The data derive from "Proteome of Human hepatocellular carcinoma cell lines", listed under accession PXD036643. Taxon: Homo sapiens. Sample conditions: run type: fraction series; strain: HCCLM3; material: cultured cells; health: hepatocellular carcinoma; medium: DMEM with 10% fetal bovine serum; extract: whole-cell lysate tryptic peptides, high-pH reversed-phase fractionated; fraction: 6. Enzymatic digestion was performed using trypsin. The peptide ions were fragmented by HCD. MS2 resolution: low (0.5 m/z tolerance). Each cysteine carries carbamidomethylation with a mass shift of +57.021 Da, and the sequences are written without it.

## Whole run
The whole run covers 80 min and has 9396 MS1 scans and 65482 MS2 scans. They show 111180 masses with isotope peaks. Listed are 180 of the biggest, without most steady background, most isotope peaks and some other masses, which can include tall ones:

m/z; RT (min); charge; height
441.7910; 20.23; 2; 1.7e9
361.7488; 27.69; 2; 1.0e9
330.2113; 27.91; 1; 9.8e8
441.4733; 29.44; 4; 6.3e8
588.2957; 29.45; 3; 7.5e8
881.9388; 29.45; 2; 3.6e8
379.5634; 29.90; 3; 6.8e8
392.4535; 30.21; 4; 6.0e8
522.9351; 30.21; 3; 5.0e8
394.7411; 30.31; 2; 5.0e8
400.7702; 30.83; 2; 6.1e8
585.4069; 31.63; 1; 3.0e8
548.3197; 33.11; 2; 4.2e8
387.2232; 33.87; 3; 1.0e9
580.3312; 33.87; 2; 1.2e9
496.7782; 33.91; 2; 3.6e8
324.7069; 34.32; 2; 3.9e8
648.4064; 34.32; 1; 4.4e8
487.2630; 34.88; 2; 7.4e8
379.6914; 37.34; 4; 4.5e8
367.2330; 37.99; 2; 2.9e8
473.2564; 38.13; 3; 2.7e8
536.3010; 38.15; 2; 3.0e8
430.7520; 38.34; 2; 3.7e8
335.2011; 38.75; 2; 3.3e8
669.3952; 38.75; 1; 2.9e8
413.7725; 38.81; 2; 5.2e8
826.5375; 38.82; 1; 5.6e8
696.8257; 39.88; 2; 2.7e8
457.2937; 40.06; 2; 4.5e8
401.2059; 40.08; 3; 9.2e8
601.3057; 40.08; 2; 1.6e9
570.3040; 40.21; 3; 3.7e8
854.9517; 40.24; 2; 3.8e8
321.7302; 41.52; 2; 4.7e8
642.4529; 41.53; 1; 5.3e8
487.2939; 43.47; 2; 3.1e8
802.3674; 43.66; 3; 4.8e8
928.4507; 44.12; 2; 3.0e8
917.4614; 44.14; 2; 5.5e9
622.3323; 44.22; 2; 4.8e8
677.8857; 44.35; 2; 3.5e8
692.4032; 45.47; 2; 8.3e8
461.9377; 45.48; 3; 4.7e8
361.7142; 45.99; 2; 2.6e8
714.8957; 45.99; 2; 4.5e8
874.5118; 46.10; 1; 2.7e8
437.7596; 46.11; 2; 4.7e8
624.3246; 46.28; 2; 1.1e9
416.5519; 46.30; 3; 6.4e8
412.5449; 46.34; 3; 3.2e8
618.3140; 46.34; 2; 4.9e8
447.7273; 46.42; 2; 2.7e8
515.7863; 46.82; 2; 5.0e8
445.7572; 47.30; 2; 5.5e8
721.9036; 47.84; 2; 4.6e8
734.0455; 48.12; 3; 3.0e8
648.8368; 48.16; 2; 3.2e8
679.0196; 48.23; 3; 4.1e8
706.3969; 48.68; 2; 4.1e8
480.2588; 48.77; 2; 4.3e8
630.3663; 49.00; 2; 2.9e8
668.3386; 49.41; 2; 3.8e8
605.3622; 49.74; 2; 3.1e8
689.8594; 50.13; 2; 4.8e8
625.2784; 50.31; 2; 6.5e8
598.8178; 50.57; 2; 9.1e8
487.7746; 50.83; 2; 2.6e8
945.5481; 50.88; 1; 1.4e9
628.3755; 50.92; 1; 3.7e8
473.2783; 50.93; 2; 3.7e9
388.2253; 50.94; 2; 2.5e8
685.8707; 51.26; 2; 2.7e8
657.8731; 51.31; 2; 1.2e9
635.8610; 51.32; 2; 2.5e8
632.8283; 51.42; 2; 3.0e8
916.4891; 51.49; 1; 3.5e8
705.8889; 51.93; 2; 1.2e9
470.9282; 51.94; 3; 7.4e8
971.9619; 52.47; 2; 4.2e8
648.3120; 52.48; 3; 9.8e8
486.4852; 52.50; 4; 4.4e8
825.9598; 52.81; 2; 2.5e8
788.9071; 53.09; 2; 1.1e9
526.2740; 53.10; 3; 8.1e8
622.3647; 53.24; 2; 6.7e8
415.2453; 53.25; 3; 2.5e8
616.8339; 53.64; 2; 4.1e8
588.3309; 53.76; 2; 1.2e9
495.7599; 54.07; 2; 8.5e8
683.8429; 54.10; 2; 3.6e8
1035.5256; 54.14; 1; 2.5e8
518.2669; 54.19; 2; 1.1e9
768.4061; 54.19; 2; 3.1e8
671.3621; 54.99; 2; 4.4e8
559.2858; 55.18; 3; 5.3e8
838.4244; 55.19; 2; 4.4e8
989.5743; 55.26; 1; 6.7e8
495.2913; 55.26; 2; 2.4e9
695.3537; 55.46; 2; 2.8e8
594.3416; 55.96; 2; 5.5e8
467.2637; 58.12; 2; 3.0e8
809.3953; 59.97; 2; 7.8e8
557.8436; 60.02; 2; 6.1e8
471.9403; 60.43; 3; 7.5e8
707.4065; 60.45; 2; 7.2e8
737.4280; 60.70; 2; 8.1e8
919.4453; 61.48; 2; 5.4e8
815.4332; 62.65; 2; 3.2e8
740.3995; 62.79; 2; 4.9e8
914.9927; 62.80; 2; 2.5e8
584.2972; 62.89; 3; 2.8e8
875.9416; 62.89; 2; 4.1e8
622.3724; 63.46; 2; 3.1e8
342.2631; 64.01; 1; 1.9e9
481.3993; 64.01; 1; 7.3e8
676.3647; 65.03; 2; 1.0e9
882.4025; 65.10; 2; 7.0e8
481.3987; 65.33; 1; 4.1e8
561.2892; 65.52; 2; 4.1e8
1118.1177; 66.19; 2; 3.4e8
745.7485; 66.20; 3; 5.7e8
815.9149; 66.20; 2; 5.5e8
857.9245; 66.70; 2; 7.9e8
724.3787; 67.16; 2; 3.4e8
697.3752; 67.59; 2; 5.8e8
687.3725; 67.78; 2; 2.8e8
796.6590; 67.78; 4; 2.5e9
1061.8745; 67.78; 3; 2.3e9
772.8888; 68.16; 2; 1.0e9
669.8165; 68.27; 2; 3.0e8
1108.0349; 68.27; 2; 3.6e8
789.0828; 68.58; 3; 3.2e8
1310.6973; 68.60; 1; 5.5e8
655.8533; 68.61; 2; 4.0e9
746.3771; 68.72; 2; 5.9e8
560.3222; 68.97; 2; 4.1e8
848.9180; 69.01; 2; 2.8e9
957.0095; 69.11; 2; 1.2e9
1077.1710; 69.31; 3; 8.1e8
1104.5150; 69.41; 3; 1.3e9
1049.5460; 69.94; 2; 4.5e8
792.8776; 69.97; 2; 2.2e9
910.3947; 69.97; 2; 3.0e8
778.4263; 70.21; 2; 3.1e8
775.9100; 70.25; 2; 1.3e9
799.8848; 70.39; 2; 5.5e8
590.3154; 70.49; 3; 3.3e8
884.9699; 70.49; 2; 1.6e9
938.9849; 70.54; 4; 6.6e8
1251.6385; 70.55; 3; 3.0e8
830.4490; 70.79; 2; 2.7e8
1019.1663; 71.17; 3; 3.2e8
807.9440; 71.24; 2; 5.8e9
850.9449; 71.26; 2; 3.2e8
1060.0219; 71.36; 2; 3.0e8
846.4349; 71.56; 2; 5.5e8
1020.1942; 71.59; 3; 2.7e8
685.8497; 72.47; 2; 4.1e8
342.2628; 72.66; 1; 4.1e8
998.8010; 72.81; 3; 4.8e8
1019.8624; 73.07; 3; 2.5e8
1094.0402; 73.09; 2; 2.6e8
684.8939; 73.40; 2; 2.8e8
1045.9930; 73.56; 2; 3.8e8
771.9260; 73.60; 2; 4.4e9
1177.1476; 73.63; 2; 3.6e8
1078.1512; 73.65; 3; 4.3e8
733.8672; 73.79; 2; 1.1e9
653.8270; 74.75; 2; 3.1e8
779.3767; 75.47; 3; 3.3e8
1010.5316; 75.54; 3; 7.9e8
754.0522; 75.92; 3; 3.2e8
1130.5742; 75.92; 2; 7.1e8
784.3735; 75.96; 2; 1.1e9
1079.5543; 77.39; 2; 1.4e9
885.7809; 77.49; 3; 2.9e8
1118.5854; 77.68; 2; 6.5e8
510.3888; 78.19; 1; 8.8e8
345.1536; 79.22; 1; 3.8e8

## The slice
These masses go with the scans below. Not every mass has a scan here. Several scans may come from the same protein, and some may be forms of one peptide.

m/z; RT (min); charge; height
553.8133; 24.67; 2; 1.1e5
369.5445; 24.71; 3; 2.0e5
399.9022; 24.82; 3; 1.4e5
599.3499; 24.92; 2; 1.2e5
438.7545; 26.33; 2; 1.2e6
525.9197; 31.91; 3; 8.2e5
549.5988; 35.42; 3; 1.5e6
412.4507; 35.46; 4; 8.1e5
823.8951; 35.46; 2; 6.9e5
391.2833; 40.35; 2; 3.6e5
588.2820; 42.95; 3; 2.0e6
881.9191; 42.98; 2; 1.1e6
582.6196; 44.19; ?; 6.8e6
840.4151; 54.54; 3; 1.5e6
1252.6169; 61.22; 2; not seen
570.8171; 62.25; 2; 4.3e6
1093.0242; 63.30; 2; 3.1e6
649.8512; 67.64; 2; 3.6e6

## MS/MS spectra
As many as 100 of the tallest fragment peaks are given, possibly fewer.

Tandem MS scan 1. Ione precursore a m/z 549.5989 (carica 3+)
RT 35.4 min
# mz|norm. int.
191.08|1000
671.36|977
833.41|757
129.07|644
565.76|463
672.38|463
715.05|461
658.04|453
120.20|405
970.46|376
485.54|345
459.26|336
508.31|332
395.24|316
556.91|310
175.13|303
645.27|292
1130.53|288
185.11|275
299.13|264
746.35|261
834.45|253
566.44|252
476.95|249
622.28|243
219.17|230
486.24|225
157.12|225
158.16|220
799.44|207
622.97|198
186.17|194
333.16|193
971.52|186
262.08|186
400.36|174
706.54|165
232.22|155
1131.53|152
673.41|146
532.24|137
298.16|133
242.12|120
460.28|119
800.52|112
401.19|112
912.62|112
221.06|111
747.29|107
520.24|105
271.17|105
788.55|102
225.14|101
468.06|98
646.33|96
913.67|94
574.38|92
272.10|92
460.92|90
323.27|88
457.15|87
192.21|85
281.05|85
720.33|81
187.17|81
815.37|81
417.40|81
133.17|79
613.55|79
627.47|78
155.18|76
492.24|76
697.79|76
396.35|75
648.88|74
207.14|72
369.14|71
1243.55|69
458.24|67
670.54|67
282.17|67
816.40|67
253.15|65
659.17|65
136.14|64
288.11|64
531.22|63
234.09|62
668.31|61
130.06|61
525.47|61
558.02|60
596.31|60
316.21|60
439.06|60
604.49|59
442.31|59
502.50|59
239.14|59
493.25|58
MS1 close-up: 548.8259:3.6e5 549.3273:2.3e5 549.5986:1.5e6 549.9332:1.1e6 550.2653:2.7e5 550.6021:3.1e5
Peak identities:
- 175.13: y1 +R
- 232.22: y2 +G
- 395.24: y3 +Y
- 508.31: y4 +L
- 645.27: y5 +H
- 323.27: y5^2+
- 746.35: y6 +T
- 833.41: y7 +S
- 417.40: y7^2+
- 970.46: y8 +H
- 485.54: y8^2+
- 1130.53: y9 +C
- 565.76: y9^2+
- 1243.55: y10 +L
- 622.28: y10^2+
- 658.04: y11^2+ +A
- 715.05: y12^2+ +N
- 788.55: y13^2+ +F
- 219.17: b2 +AF
- 333.16: b3 +N
- 157.12: y1-H2O
- 815.37: y7-H2O
- 556.91: y9-H2O^2+
- 648.88: y11-H2O^2+
- 316.21: b3-NH3
- 442.31: b8-H2O^2+
- 191.08: a2
- 476.95: y8-H2O^2+ or y12^3+
- 120.20: Imm-F
- 136.14: Imm-Y
- 396.35: y3 M+1
- 646.33: y5 M+1
- 747.29: y6 M+1
- 834.45: y7 M+1
- 971.52: y8 M+1
- 1131.53: y9 M+1
Top candidate: AFNALCHSTHLYGR [99%]
Source protein: Probable RNA-binding protein 19 (RBM19, Q9Y4C8)

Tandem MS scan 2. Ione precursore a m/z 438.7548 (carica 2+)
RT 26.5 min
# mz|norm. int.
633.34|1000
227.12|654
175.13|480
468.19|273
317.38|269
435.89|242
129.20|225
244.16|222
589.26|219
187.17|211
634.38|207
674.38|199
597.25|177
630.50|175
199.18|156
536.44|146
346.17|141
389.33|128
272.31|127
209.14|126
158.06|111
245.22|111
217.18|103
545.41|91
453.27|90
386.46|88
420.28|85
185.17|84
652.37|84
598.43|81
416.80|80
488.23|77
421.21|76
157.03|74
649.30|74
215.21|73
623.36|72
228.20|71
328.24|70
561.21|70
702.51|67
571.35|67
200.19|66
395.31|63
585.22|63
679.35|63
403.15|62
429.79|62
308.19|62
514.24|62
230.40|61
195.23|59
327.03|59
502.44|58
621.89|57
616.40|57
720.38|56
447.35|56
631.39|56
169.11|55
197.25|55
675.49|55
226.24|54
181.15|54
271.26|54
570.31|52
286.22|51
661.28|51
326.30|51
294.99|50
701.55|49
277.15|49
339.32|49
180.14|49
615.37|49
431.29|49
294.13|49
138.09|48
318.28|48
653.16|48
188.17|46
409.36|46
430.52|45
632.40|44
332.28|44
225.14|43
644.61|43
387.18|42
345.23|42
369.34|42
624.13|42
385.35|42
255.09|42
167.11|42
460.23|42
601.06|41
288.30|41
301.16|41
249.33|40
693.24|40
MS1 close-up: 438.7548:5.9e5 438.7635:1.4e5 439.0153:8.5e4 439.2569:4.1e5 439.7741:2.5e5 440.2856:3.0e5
Peak identities:
- 175.13: y1 +R
- 288.30: y2 +L
- 389.33: y3 +T
- 536.44: y4 +F
- 633.34: y5 +P
- 317.38: y5^2+
- 244.16: b2 +SR
- 488.23: b4 +PF
- 589.26: b5 +T
- 702.51: b6 +L
- 158.06: y1-NH3
- 226.24: b2-H2O
- 227.12: b2-NH3
- 571.35: b5-H2O
- 634.38: y5 M+1
Top candidate: SRPFTLR [99%]
Source protein: Phospholipid scramblase 1 (PLSCR1, O15162) (or a close relative)

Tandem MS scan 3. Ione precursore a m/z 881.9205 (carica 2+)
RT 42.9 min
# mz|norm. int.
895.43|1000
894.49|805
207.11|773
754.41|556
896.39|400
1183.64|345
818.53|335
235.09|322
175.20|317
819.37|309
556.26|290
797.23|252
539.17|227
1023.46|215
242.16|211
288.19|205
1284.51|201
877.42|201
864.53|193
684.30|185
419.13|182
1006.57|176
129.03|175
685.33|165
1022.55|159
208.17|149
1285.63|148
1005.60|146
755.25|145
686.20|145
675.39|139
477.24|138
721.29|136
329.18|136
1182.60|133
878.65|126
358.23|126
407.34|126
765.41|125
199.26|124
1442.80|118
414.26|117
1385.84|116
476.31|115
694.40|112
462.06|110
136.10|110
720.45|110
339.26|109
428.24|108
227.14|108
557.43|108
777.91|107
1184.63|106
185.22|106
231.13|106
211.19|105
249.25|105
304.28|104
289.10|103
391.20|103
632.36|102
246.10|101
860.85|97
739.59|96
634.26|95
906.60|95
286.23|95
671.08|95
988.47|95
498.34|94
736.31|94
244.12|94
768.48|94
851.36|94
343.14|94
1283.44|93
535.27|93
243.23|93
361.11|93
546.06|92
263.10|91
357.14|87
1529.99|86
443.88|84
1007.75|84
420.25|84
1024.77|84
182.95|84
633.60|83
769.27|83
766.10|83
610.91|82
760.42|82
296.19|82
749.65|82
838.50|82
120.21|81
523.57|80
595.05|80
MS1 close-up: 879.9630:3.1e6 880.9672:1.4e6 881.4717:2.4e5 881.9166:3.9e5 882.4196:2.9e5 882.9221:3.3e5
Peak identities:
- 175.20: y1 +R
- 288.19: y2 +L
- 419.13: y3 +M
- 556.26: y4 +H
- 684.30: y5 +Q
- 894.49: y7 +PI
- 1022.55: y8 +Q
- 1182.60: y9 +C
- 838.50: y14^2+
- 235.09: b2 +SF
- 877.42: y7-NH3
- 361.11: b4-H2O
- 851.36: b8-H2O
- 207.11: a2
- 120.21: Imm-F
- 557.43: y4 M+1
Top candidate: SFSGTTCQPIQHMLR [99%]
Source protein: Protein virilizer homolog (VIRMA, Q69YN4)

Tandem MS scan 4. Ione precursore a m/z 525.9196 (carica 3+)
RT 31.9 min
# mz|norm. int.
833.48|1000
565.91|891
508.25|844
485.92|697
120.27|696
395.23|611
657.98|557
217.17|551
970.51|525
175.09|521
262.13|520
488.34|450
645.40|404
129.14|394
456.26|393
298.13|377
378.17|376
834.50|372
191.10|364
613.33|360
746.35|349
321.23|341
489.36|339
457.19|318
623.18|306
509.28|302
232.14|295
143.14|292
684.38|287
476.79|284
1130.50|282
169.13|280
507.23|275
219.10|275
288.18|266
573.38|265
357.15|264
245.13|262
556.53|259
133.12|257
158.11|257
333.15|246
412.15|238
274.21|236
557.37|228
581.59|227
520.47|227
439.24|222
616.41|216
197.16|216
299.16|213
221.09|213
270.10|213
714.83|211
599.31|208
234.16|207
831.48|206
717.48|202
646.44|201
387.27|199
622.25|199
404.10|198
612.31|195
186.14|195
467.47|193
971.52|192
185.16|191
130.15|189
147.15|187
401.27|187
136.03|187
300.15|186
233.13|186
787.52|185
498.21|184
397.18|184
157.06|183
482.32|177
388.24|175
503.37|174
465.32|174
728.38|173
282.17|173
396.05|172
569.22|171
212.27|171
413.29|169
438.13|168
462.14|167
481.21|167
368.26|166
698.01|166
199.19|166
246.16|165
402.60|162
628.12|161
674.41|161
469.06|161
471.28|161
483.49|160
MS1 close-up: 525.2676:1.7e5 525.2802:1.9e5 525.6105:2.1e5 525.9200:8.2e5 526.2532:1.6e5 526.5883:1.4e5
Against scan 1, this peptide measures about 71.04 Da lighter. Recurring here: scan 1's y7, y8, y8^2+, y9, y9^2+, y10^2+, y11^2+ and y12^2+. Shifted by that mass: that scan's b3 to 262.13 (b2 here).
Peak identities:
- 175.09: y1 +R
- 232.14: y2 +G
- 395.23: y3 +Y
- 508.25: y4 +L
- 645.40: y5 +H
- 746.35: y6 +T
- 833.48: y7 +S
- 970.51: y8 +H
- 485.92: y8^2+
- 1130.50: y9 +C
- 565.91: y9^2+
- 622.25: y10^2+ +L
- 657.98: y11^2+ +A
- 714.83: y12^2+ +N
- 262.13: b2 +FN
- 333.15: b3 +A
- 158.11: y1-NH3
- 245.13: b2-NH3
- 234.16: a2
- 136.03: Imm-Y
- 396.05: y3 M+1
- 509.28: y4 M+1
- 646.44: y5 M+1
- 834.50: y7 M+1
- 971.52: y8 M+1
Top candidate: FNALCHSTHLYGR [99%]
Source protein: Probable RNA-binding protein 19 (RBM19, Q9Y4C8)

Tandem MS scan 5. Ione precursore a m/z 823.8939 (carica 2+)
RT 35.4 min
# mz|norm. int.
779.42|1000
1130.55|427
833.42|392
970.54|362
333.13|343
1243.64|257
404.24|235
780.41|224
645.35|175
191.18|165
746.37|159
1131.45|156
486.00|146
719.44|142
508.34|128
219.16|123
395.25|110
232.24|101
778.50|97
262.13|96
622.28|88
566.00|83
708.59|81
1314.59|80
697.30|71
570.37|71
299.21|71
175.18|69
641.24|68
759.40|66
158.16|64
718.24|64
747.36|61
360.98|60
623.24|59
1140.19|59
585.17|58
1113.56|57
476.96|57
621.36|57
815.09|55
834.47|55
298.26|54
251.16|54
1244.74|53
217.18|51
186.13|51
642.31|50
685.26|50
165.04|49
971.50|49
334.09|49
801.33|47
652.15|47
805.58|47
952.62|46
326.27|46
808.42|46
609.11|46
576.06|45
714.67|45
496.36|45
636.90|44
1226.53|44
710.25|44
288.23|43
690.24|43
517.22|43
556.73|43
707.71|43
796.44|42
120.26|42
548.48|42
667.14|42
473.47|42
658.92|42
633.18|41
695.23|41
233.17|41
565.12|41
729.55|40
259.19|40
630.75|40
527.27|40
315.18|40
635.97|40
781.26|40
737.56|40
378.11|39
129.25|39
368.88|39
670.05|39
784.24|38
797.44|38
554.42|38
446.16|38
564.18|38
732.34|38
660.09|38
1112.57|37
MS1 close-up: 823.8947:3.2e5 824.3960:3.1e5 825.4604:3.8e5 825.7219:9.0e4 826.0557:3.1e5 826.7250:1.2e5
The same neutral mass as scan 1, at another charge and at about the same time. The peaks in common include that scan's y6, y7, y8, y8^2+, y9, y9^2+, y10 and y10^2+.
Peak identities:
- 175.18: y1 +R
- 232.24: y2 +G
- 395.25: y3 +Y
- 508.34: y4 +L
- 645.35: y5 +H
- 746.37: y6 +T
- 833.42: y7 +S
- 970.54: y8 +H
- 486.00: y8^2+
- 1130.55: y9 +C
- 566.00: y9^2+
- 1243.64: y10 +L
- 622.28: y10^2+
- 1314.59: y11 +A
- 219.16: b2 +AF
- 333.13: b3 +N
- 404.24: b4 +A
- 517.22: b5 +L
- 708.59: b12^2+
- 158.16: y1-NH3
- 1112.57: y9-H2O
- 1113.56: y9-NH3
- 779.42: y13-H2O^2+
- 315.18: b3-H2O
- 796.44: b7-H2O
- 191.18: a2
- 120.26: Imm-F
- 747.36: y6 M+1
- 834.47: y7 M+1
- 971.50: y8 M+1
- 1131.45: y9 M+1
- 1244.74: y10 M+1
Top candidate: AFNALCHSTHLYGR [99%]
Source protein: Probable RNA-binding protein 19 (RBM19, Q9Y4C8)

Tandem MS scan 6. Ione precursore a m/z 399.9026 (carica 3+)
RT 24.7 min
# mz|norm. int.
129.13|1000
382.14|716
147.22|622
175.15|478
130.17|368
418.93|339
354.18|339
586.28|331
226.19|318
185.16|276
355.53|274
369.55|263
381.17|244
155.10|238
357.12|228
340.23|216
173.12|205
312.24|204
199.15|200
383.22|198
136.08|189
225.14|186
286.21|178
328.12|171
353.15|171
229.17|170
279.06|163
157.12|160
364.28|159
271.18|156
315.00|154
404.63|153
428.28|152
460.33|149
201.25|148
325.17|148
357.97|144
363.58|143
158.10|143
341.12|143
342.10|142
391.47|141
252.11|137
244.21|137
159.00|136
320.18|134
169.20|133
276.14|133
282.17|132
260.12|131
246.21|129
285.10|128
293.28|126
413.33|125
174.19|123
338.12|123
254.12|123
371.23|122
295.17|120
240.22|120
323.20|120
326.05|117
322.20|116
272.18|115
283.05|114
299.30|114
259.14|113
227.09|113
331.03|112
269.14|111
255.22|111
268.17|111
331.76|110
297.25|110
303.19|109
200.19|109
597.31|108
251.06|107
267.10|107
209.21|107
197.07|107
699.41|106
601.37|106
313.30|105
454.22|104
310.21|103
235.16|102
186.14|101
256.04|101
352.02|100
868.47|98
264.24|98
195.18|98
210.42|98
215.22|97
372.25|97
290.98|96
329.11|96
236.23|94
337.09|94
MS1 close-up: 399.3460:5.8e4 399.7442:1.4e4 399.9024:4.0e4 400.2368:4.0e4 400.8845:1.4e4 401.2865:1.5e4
Peak identities:
- 147.22: y1 +K
- 260.12: y2 +L
- 460.33: y4 +SL
- 597.31: y5 +H
- 299.30: y5^2+
- 391.47: y7^2+ +AL
- 868.47: y8 +S
- 601.37: b6
- 413.33: b8^2+ +HS
- 129.13: y1-H2O
- 226.19: b2-NH3
Top candidate: KNSSALHSLLK [98%]
Source protein: Protein virilizer homolog (VIRMA, Q69YN4)

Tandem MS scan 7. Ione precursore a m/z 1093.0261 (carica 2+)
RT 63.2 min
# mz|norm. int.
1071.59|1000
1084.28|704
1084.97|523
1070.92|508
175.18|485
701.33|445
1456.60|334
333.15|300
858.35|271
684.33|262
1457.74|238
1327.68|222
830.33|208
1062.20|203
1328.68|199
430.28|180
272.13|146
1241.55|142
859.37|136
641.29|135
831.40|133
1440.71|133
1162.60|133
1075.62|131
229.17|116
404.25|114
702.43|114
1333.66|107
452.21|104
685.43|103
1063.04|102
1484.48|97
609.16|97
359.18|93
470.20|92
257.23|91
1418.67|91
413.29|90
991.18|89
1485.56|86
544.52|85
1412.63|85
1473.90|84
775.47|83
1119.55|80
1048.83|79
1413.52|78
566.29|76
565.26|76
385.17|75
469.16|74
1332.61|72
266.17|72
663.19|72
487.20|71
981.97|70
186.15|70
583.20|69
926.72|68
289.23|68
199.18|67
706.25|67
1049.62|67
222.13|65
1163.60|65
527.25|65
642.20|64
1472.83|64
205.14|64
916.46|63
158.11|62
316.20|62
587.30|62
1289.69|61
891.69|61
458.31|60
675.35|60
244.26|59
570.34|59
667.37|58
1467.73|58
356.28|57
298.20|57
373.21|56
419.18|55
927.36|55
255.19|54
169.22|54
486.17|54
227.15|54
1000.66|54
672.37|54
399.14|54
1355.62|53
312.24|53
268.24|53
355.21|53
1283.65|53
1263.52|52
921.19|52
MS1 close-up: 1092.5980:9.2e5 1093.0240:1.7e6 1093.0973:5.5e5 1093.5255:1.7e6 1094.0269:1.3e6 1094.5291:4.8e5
Peak identities:
- 175.18: y1 +R
- 289.23: y2 +N
- 701.33: y6
- 859.37: y8 +GT
- 916.46: y9 +G
- 1327.68: y14
- 991.18: y20^2+
- 205.14: b2 +FG
- 333.15: b3 +Q
- 404.25: b4 +A
- 858.35: b8
- 158.11: y1-NH3
- 272.13: y2-NH3
- 419.18: y3-NH3
- 587.30: y5-NH3
- 684.33: y6-NH3
- 316.20: b3-NH3
- 458.31: b5-NH3
- 830.33: a8
- 1241.55: a13
- 1355.62: a15
- 1084.28: p-H2O^2+
- 1084.97: p-NH3^2+
- 685.43: y6-NH3 M+1
- 702.43: y6 M+1
- 1328.68: y14 M+1
Top candidate: FGQAATMEGIGAIGGTPPAFNR plus a sodium ion in place of a proton (+21.982 Da), site not determined [40%]
Source protein: Non-POU domain-containing octamer-binding protein (NONO, Q15233), if the peptide is right

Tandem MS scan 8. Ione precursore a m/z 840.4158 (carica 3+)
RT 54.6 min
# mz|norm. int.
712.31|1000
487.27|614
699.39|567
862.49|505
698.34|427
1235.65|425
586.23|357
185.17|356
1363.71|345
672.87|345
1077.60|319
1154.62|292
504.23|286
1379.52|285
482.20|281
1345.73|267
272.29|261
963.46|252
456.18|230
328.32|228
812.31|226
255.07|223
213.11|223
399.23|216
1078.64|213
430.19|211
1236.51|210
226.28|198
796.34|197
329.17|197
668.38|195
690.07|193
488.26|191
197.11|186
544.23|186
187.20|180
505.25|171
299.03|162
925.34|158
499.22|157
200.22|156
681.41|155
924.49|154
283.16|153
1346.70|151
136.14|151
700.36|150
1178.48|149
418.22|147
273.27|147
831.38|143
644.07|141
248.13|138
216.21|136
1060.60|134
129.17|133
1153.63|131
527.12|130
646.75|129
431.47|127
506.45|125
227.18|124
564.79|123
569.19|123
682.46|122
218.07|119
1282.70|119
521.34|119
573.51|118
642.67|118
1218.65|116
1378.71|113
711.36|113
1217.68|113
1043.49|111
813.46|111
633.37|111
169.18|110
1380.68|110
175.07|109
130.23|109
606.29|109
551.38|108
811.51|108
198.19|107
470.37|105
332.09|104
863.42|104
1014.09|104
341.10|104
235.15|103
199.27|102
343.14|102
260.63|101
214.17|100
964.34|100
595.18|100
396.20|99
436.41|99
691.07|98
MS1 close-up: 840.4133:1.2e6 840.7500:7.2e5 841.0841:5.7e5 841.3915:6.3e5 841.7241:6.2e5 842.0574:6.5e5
Peak identities:
- 175.07: y1 +R
- 272.29: y2 +P
- 329.17: y3 +G
- 487.27: y5 +GT
- 586.23: y6 +V
- 699.39: y7 +L
- 862.49: y8 +Y
- 963.46: y9 +T
- 1077.60: y10 +N
- 1178.48: y11 +T
- 1235.65: y12 +G
- 1363.71: y13 +Q
- 213.11: b2 +VL
- 544.23: b5 +GCN
- 698.34: b7 +PG
- 1043.49: b10 +PM[Oxidation]T
- 681.41: y7-H2O
- 185.17: a2
- 430.19: b4 or y4
- 136.14: Imm-Y
- 488.26: y5 M+1
- 700.36: y7 M+1
- 863.42: y8 M+1
- 964.34: y9 M+1
- 1078.64: y10 M+1
- 1236.51: y12 M+1
Top candidate: VLGCNPGPM[Oxidation]TLQGTNTYLVGTGPR [98%]
Source protein: Endoribonuclease LACTB2 (LACTB2, Q53H82)

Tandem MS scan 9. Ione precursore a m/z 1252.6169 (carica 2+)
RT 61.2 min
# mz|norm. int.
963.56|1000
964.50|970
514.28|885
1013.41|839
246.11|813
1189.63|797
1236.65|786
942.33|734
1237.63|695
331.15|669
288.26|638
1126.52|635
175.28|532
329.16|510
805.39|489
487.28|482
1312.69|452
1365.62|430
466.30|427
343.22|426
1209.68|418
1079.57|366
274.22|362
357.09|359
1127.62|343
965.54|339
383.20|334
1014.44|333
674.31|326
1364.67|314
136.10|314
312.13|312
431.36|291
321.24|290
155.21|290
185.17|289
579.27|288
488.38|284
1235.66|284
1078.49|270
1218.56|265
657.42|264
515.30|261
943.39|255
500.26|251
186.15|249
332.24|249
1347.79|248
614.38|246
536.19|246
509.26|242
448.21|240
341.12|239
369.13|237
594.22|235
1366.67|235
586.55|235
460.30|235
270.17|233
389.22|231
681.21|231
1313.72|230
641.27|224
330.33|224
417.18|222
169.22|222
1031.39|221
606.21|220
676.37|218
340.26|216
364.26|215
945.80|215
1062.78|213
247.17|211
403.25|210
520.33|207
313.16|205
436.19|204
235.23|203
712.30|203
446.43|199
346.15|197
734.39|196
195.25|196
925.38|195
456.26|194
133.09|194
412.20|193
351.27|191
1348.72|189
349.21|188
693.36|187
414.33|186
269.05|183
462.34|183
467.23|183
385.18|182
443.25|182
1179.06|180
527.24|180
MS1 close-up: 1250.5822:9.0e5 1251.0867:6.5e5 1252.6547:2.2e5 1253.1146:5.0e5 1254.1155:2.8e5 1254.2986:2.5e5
Against scan 8, this peptide measures about 15.01 Da lighter. Shared peaks include scan 8's y1, y3, y5 and y9.
Peak identities:
- 175.28: y1 +R
- 329.16: y3 +GP
- 487.28: y5 +GT
- 963.56: y9
- 1078.49: y10 +N[Deamidated]
- 1236.65: y12 +GT
- 1364.67: y13 +Q
- 270.17: b3 +VLG
- 641.27: b6 +CNP
- 195.25: b2-H2O
- 527.24: b5-NH3
- 185.17: a2
- 412.20: b4-H2O or y4-H2O
- 136.10: Imm-Y
- 1237.63: y12 M+1
Top candidate: VLGCNPGPMTLQGTN[Deamidated]TYLVGTGPR [85%]
Source protein: Endoribonuclease LACTB2 (LACTB2, Q53H82)

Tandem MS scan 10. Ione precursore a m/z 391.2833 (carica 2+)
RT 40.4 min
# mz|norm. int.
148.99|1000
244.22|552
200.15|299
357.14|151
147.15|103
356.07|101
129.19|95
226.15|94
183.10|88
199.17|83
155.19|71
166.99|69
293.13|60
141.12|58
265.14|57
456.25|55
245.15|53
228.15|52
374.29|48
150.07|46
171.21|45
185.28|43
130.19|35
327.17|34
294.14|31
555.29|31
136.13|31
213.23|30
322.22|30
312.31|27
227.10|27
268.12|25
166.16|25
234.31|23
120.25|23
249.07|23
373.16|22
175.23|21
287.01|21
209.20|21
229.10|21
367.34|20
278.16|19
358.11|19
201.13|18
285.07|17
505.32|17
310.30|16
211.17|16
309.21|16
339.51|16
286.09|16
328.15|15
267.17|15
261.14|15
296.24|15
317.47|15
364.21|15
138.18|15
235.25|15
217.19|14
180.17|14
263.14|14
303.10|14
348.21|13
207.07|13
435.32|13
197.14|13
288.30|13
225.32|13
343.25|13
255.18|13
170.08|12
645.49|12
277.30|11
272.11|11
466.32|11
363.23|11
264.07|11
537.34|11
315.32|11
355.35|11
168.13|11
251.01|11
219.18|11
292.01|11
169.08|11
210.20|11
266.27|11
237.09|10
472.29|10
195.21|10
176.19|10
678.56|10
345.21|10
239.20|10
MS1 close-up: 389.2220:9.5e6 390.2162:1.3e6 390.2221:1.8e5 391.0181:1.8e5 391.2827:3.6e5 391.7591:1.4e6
Peak identities: no assignments
Top candidate: unassigned

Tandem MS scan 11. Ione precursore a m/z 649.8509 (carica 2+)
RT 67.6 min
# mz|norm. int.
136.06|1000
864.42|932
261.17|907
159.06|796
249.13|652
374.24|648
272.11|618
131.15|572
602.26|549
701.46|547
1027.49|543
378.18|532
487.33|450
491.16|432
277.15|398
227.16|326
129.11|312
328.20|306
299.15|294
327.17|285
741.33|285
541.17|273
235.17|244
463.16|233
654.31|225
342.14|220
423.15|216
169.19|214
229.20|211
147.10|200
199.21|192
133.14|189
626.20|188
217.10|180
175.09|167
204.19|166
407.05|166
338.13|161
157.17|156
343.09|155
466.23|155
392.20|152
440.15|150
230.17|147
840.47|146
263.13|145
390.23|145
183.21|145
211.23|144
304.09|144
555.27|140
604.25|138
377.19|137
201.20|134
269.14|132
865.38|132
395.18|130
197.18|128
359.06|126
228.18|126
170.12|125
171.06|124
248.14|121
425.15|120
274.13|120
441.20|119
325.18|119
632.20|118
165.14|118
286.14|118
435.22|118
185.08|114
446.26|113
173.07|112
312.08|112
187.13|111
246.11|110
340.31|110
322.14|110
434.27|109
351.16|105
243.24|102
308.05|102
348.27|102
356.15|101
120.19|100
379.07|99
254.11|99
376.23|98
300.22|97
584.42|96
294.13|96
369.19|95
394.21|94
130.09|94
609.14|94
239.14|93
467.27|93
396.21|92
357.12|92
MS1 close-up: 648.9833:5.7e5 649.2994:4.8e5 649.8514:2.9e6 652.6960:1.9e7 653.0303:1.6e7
Peak identities:
- 147.10: y1 +K
- 204.19: y2 +G
- 261.17: y3 +G
- 374.24: y4 +I
- 487.33: y5 +L
- 602.26: y6 +D
- 701.46: y7 +V
- 864.42: y8 +Y
- 1027.49: y9 +Y
- 159.06: b2 +SA
- 272.11: b3 +L
- 435.22: b4 +Y
- 129.11: y1-H2O
- 187.13: y2-NH3
- 254.11: b3-H2O
- 131.15: a2
- 136.06: Imm-Y
- 865.38: y8 M+1
Top candidate: SALYYVDLIGGK [99%]
Source protein: Acylamino-acid-releasing enzyme (APEH, P13798)

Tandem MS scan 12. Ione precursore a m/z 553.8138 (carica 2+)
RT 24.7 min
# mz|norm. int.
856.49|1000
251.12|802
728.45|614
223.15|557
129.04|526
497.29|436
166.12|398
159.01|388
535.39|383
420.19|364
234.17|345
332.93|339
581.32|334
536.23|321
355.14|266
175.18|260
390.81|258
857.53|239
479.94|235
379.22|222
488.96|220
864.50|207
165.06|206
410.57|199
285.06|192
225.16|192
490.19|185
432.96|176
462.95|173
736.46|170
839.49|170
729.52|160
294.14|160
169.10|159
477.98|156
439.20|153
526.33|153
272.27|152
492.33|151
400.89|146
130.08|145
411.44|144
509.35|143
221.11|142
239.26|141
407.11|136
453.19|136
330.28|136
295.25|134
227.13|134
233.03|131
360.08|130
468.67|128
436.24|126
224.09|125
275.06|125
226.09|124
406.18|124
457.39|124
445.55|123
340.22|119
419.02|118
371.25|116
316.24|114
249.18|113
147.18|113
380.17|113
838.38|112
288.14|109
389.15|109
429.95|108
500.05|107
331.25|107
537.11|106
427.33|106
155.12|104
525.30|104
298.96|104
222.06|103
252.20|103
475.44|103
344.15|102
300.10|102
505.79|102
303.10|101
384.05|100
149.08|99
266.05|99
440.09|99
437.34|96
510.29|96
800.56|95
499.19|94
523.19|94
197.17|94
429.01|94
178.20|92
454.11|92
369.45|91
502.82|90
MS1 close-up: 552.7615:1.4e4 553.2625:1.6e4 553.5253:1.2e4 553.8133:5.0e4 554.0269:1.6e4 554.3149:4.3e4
Peak identities:
- 175.18: y1 +R
- 581.32: y5
- 728.45: y6 +F
- 856.49: y7 +Q
- 497.29: y8^2+ +H
- 251.12: b2 +IH
- 379.22: b3 +Q
- 526.33: b4 +F
- 294.14: y2-H2O
- 839.49: y7-NH3
- 223.15: a2
- 729.52: y6 M+1
- 857.53: y7 M+1
Top candidate: IHQFGIVHR [99%]
Source protein: Cell division cycle 7-related protein kinase (CDC7, O00311)

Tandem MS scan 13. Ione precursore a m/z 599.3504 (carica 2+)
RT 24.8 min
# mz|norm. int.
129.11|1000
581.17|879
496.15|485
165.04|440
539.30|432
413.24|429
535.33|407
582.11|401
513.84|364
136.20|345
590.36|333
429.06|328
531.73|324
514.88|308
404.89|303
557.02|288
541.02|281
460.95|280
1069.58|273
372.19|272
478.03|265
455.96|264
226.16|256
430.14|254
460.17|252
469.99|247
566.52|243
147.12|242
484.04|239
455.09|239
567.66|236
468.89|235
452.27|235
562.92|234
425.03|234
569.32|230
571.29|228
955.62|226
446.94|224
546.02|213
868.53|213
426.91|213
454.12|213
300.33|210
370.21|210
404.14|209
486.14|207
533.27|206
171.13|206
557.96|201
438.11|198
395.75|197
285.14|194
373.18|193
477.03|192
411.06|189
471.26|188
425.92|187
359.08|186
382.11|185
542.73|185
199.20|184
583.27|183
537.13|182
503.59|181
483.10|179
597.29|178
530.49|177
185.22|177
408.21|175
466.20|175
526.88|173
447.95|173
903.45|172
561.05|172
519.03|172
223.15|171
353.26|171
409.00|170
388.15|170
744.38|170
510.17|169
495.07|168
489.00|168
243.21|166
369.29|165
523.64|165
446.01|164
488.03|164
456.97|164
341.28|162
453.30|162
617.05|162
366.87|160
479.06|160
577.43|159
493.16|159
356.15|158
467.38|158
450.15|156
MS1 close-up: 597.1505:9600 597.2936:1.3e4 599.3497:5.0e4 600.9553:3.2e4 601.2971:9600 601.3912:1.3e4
The same neutral mass as scan 6, in a different charge state and at about the same time. Recurring here: that scan's b8^2+, y1, y4, y5 and y8.
Peak identities:
- 147.12: y1 +K
- 460.17: y4 +SLL
- 597.29: y5 +H
- 868.53: y8 +SAL
- 955.62: y9 +S
- 1069.58: y10 +N
- 535.33: y10^2+
- 243.21: b2 +KN
- 413.24: b8^2+
- 129.11: y1-H2O
- 226.16: b2-NH3
- 471.26: b5-NH3
- 590.36: p-H2O^2+
Top candidate: KNSSALHSLLK [99%]
Source protein: Protein virilizer homolog (VIRMA, Q69YN4)

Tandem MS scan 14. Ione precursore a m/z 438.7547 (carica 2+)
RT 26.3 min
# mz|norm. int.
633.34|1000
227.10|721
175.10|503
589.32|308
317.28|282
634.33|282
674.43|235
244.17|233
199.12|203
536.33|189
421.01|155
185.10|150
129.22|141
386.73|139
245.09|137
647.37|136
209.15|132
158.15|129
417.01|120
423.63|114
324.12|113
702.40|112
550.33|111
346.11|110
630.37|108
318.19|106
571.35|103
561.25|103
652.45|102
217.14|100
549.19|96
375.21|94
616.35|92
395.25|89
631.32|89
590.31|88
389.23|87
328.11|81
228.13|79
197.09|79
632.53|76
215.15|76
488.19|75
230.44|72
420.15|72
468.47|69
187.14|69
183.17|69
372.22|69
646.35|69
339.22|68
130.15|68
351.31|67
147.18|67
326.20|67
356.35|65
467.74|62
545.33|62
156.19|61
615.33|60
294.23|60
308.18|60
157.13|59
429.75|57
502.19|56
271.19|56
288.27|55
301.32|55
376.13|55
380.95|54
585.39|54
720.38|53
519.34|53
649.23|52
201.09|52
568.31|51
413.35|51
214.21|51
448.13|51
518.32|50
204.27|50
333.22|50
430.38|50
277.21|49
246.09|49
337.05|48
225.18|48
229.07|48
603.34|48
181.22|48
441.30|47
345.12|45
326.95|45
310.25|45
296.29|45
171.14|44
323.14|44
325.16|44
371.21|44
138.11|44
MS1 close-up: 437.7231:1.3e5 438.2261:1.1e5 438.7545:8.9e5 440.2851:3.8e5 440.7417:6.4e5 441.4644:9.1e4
Same precursor as scan 2 and at about the same time. Shared peaks include scan 2's b5, b6, y1, y2, y3, y4, y5 and y5^2+.
Peak identities:
- 175.10: y1 +R
- 288.27: y2 +L
- 389.23: y3 +T
- 536.33: y4 +F
- 633.34: y5 +P
- 317.28: y5^2+
- 395.25: y6^2+ +R
- 244.17: b2 +SR
- 488.19: b4 +PF
- 589.32: b5 +T
- 702.40: b6 +L
- 158.15: y1-NH3
- 271.19: y2-NH3
- 371.21: y3-H2O
- 372.22: y3-NH3
- 518.32: y4-H2O
- 519.34: y4-NH3
- 615.33: y5-H2O
- 616.35: y5-NH3
- 227.10: b2-NH3
- 323.14: b3-H2O
- 324.12: b3-NH3
- 571.35: b5-H2O
- 674.43: a6
- 590.31: b5 M+1
- 634.33: y5 M+1
Top candidate: SRPFTLR [99%]
Source protein: Phospholipid scramblase 1 (PLSCR1, O15162) (or a close relative)

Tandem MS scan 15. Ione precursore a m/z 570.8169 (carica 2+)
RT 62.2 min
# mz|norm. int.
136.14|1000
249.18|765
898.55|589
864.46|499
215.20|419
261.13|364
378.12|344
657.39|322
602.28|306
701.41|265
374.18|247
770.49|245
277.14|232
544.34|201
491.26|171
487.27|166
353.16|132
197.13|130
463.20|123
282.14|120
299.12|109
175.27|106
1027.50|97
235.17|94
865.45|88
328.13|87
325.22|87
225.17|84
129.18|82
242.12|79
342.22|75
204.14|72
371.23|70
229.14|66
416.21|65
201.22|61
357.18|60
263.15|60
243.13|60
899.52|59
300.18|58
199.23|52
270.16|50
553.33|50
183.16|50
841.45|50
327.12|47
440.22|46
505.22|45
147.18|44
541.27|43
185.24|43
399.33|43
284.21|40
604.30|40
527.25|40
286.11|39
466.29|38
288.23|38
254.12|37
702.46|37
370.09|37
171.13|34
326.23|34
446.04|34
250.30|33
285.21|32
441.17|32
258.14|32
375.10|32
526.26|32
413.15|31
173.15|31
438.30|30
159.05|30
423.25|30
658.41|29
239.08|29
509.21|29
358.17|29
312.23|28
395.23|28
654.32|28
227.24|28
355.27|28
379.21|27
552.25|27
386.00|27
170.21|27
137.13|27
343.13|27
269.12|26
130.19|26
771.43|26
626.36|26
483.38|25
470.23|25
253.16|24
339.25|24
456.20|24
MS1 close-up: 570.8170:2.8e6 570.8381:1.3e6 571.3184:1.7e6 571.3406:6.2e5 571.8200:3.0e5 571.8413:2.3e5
Against scan 11, this peptide measures about 158.07 Da lighter. The peaks in common include scan 11's y2, y3, y4, y5, y6, y7, y8 and y9. Moved by the same mass: that scan's b4 to 277.14 (b2 here).
Peak identities:
- 147.18: y1 +K
- 204.14: y2 +G
- 261.13: y3 +G
- 374.18: y4 +I
- 487.27: y5 +L
- 602.28: y6 +D
- 701.41: y7 +V
- 864.46: y8 +Y
- 1027.50: y9 +Y
- 277.14: b2 +LY
- 440.22: b3 +Y
- 654.32: b5 +VD
- 357.18: y4-NH3
- 470.23: y5-NH3
- 249.18: a2
- 136.14: Imm-Y
- 375.10: y4 M+1
- 702.46: y7 M+1
- 865.45: y8 M+1
Top candidate: LYYVDLIGGK [99%]
Source protein: Acylamino-acid-releasing enzyme (APEH, P13798)

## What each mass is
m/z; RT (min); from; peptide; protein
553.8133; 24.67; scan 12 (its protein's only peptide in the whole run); IHQFGIVHR; CDC7 (rests on one peptide)
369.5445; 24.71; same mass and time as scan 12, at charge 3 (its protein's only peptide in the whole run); IHQFGIVHR; CDC7 (rests on one peptide)
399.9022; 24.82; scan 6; KNSSALHSLLK; VIRMA
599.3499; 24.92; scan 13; KNSSALHSLLK; VIRMA
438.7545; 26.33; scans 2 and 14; SRPFTLR; PLSCR1 (or a close relative)
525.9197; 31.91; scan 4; FNALCHSTHLYGR; RBM19
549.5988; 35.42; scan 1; AFNALCHSTHLYGR; RBM19
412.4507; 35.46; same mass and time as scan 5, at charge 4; AFNALCHSTHLYGR; RBM19
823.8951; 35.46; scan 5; AFNALCHSTHLYGR; RBM19
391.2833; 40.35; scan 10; unknown; -
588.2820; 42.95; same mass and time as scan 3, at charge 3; SFSGTTCQPIQHMLR; VIRMA
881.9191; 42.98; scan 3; SFSGTTCQPIQHMLR; VIRMA
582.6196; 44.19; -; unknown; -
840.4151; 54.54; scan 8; VLGCNPGPM[Oxidation]TLQGTNTYLVGTGPR; LACTB2
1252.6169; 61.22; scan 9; VLGCNPGPMTLQGTN[Deamidated]TYLVGTGPR; LACTB2
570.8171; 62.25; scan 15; LYYVDLIGGK; APEH
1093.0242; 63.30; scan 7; FGQAATMEGIGAIGGTPPAFNR plus a sodium ion in place of a proton (+21.982 Da), site not determined (only a guess); NONO, if the peptide is right
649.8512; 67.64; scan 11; SALYYVDLIGGK; APEH

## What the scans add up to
- Scans 1, 4 and 5: 2 peptides of Probable RNA-binding protein 19 (RBM19, Q9Y4C8). These scans cover residues 890-903 of its 960 residues.
- Scans 3, 6 and 13: 2 peptides of Protein virilizer homolog (VIRMA, Q69YN4). These scans cover residues 1164-1178 and 1370-1380 of its 1812 residues.
- Scans 11 and 15: 2 peptides of Acylamino-acid-releasing enzyme (APEH, P13798). These scans cover residues 280-291 of its 732 residues.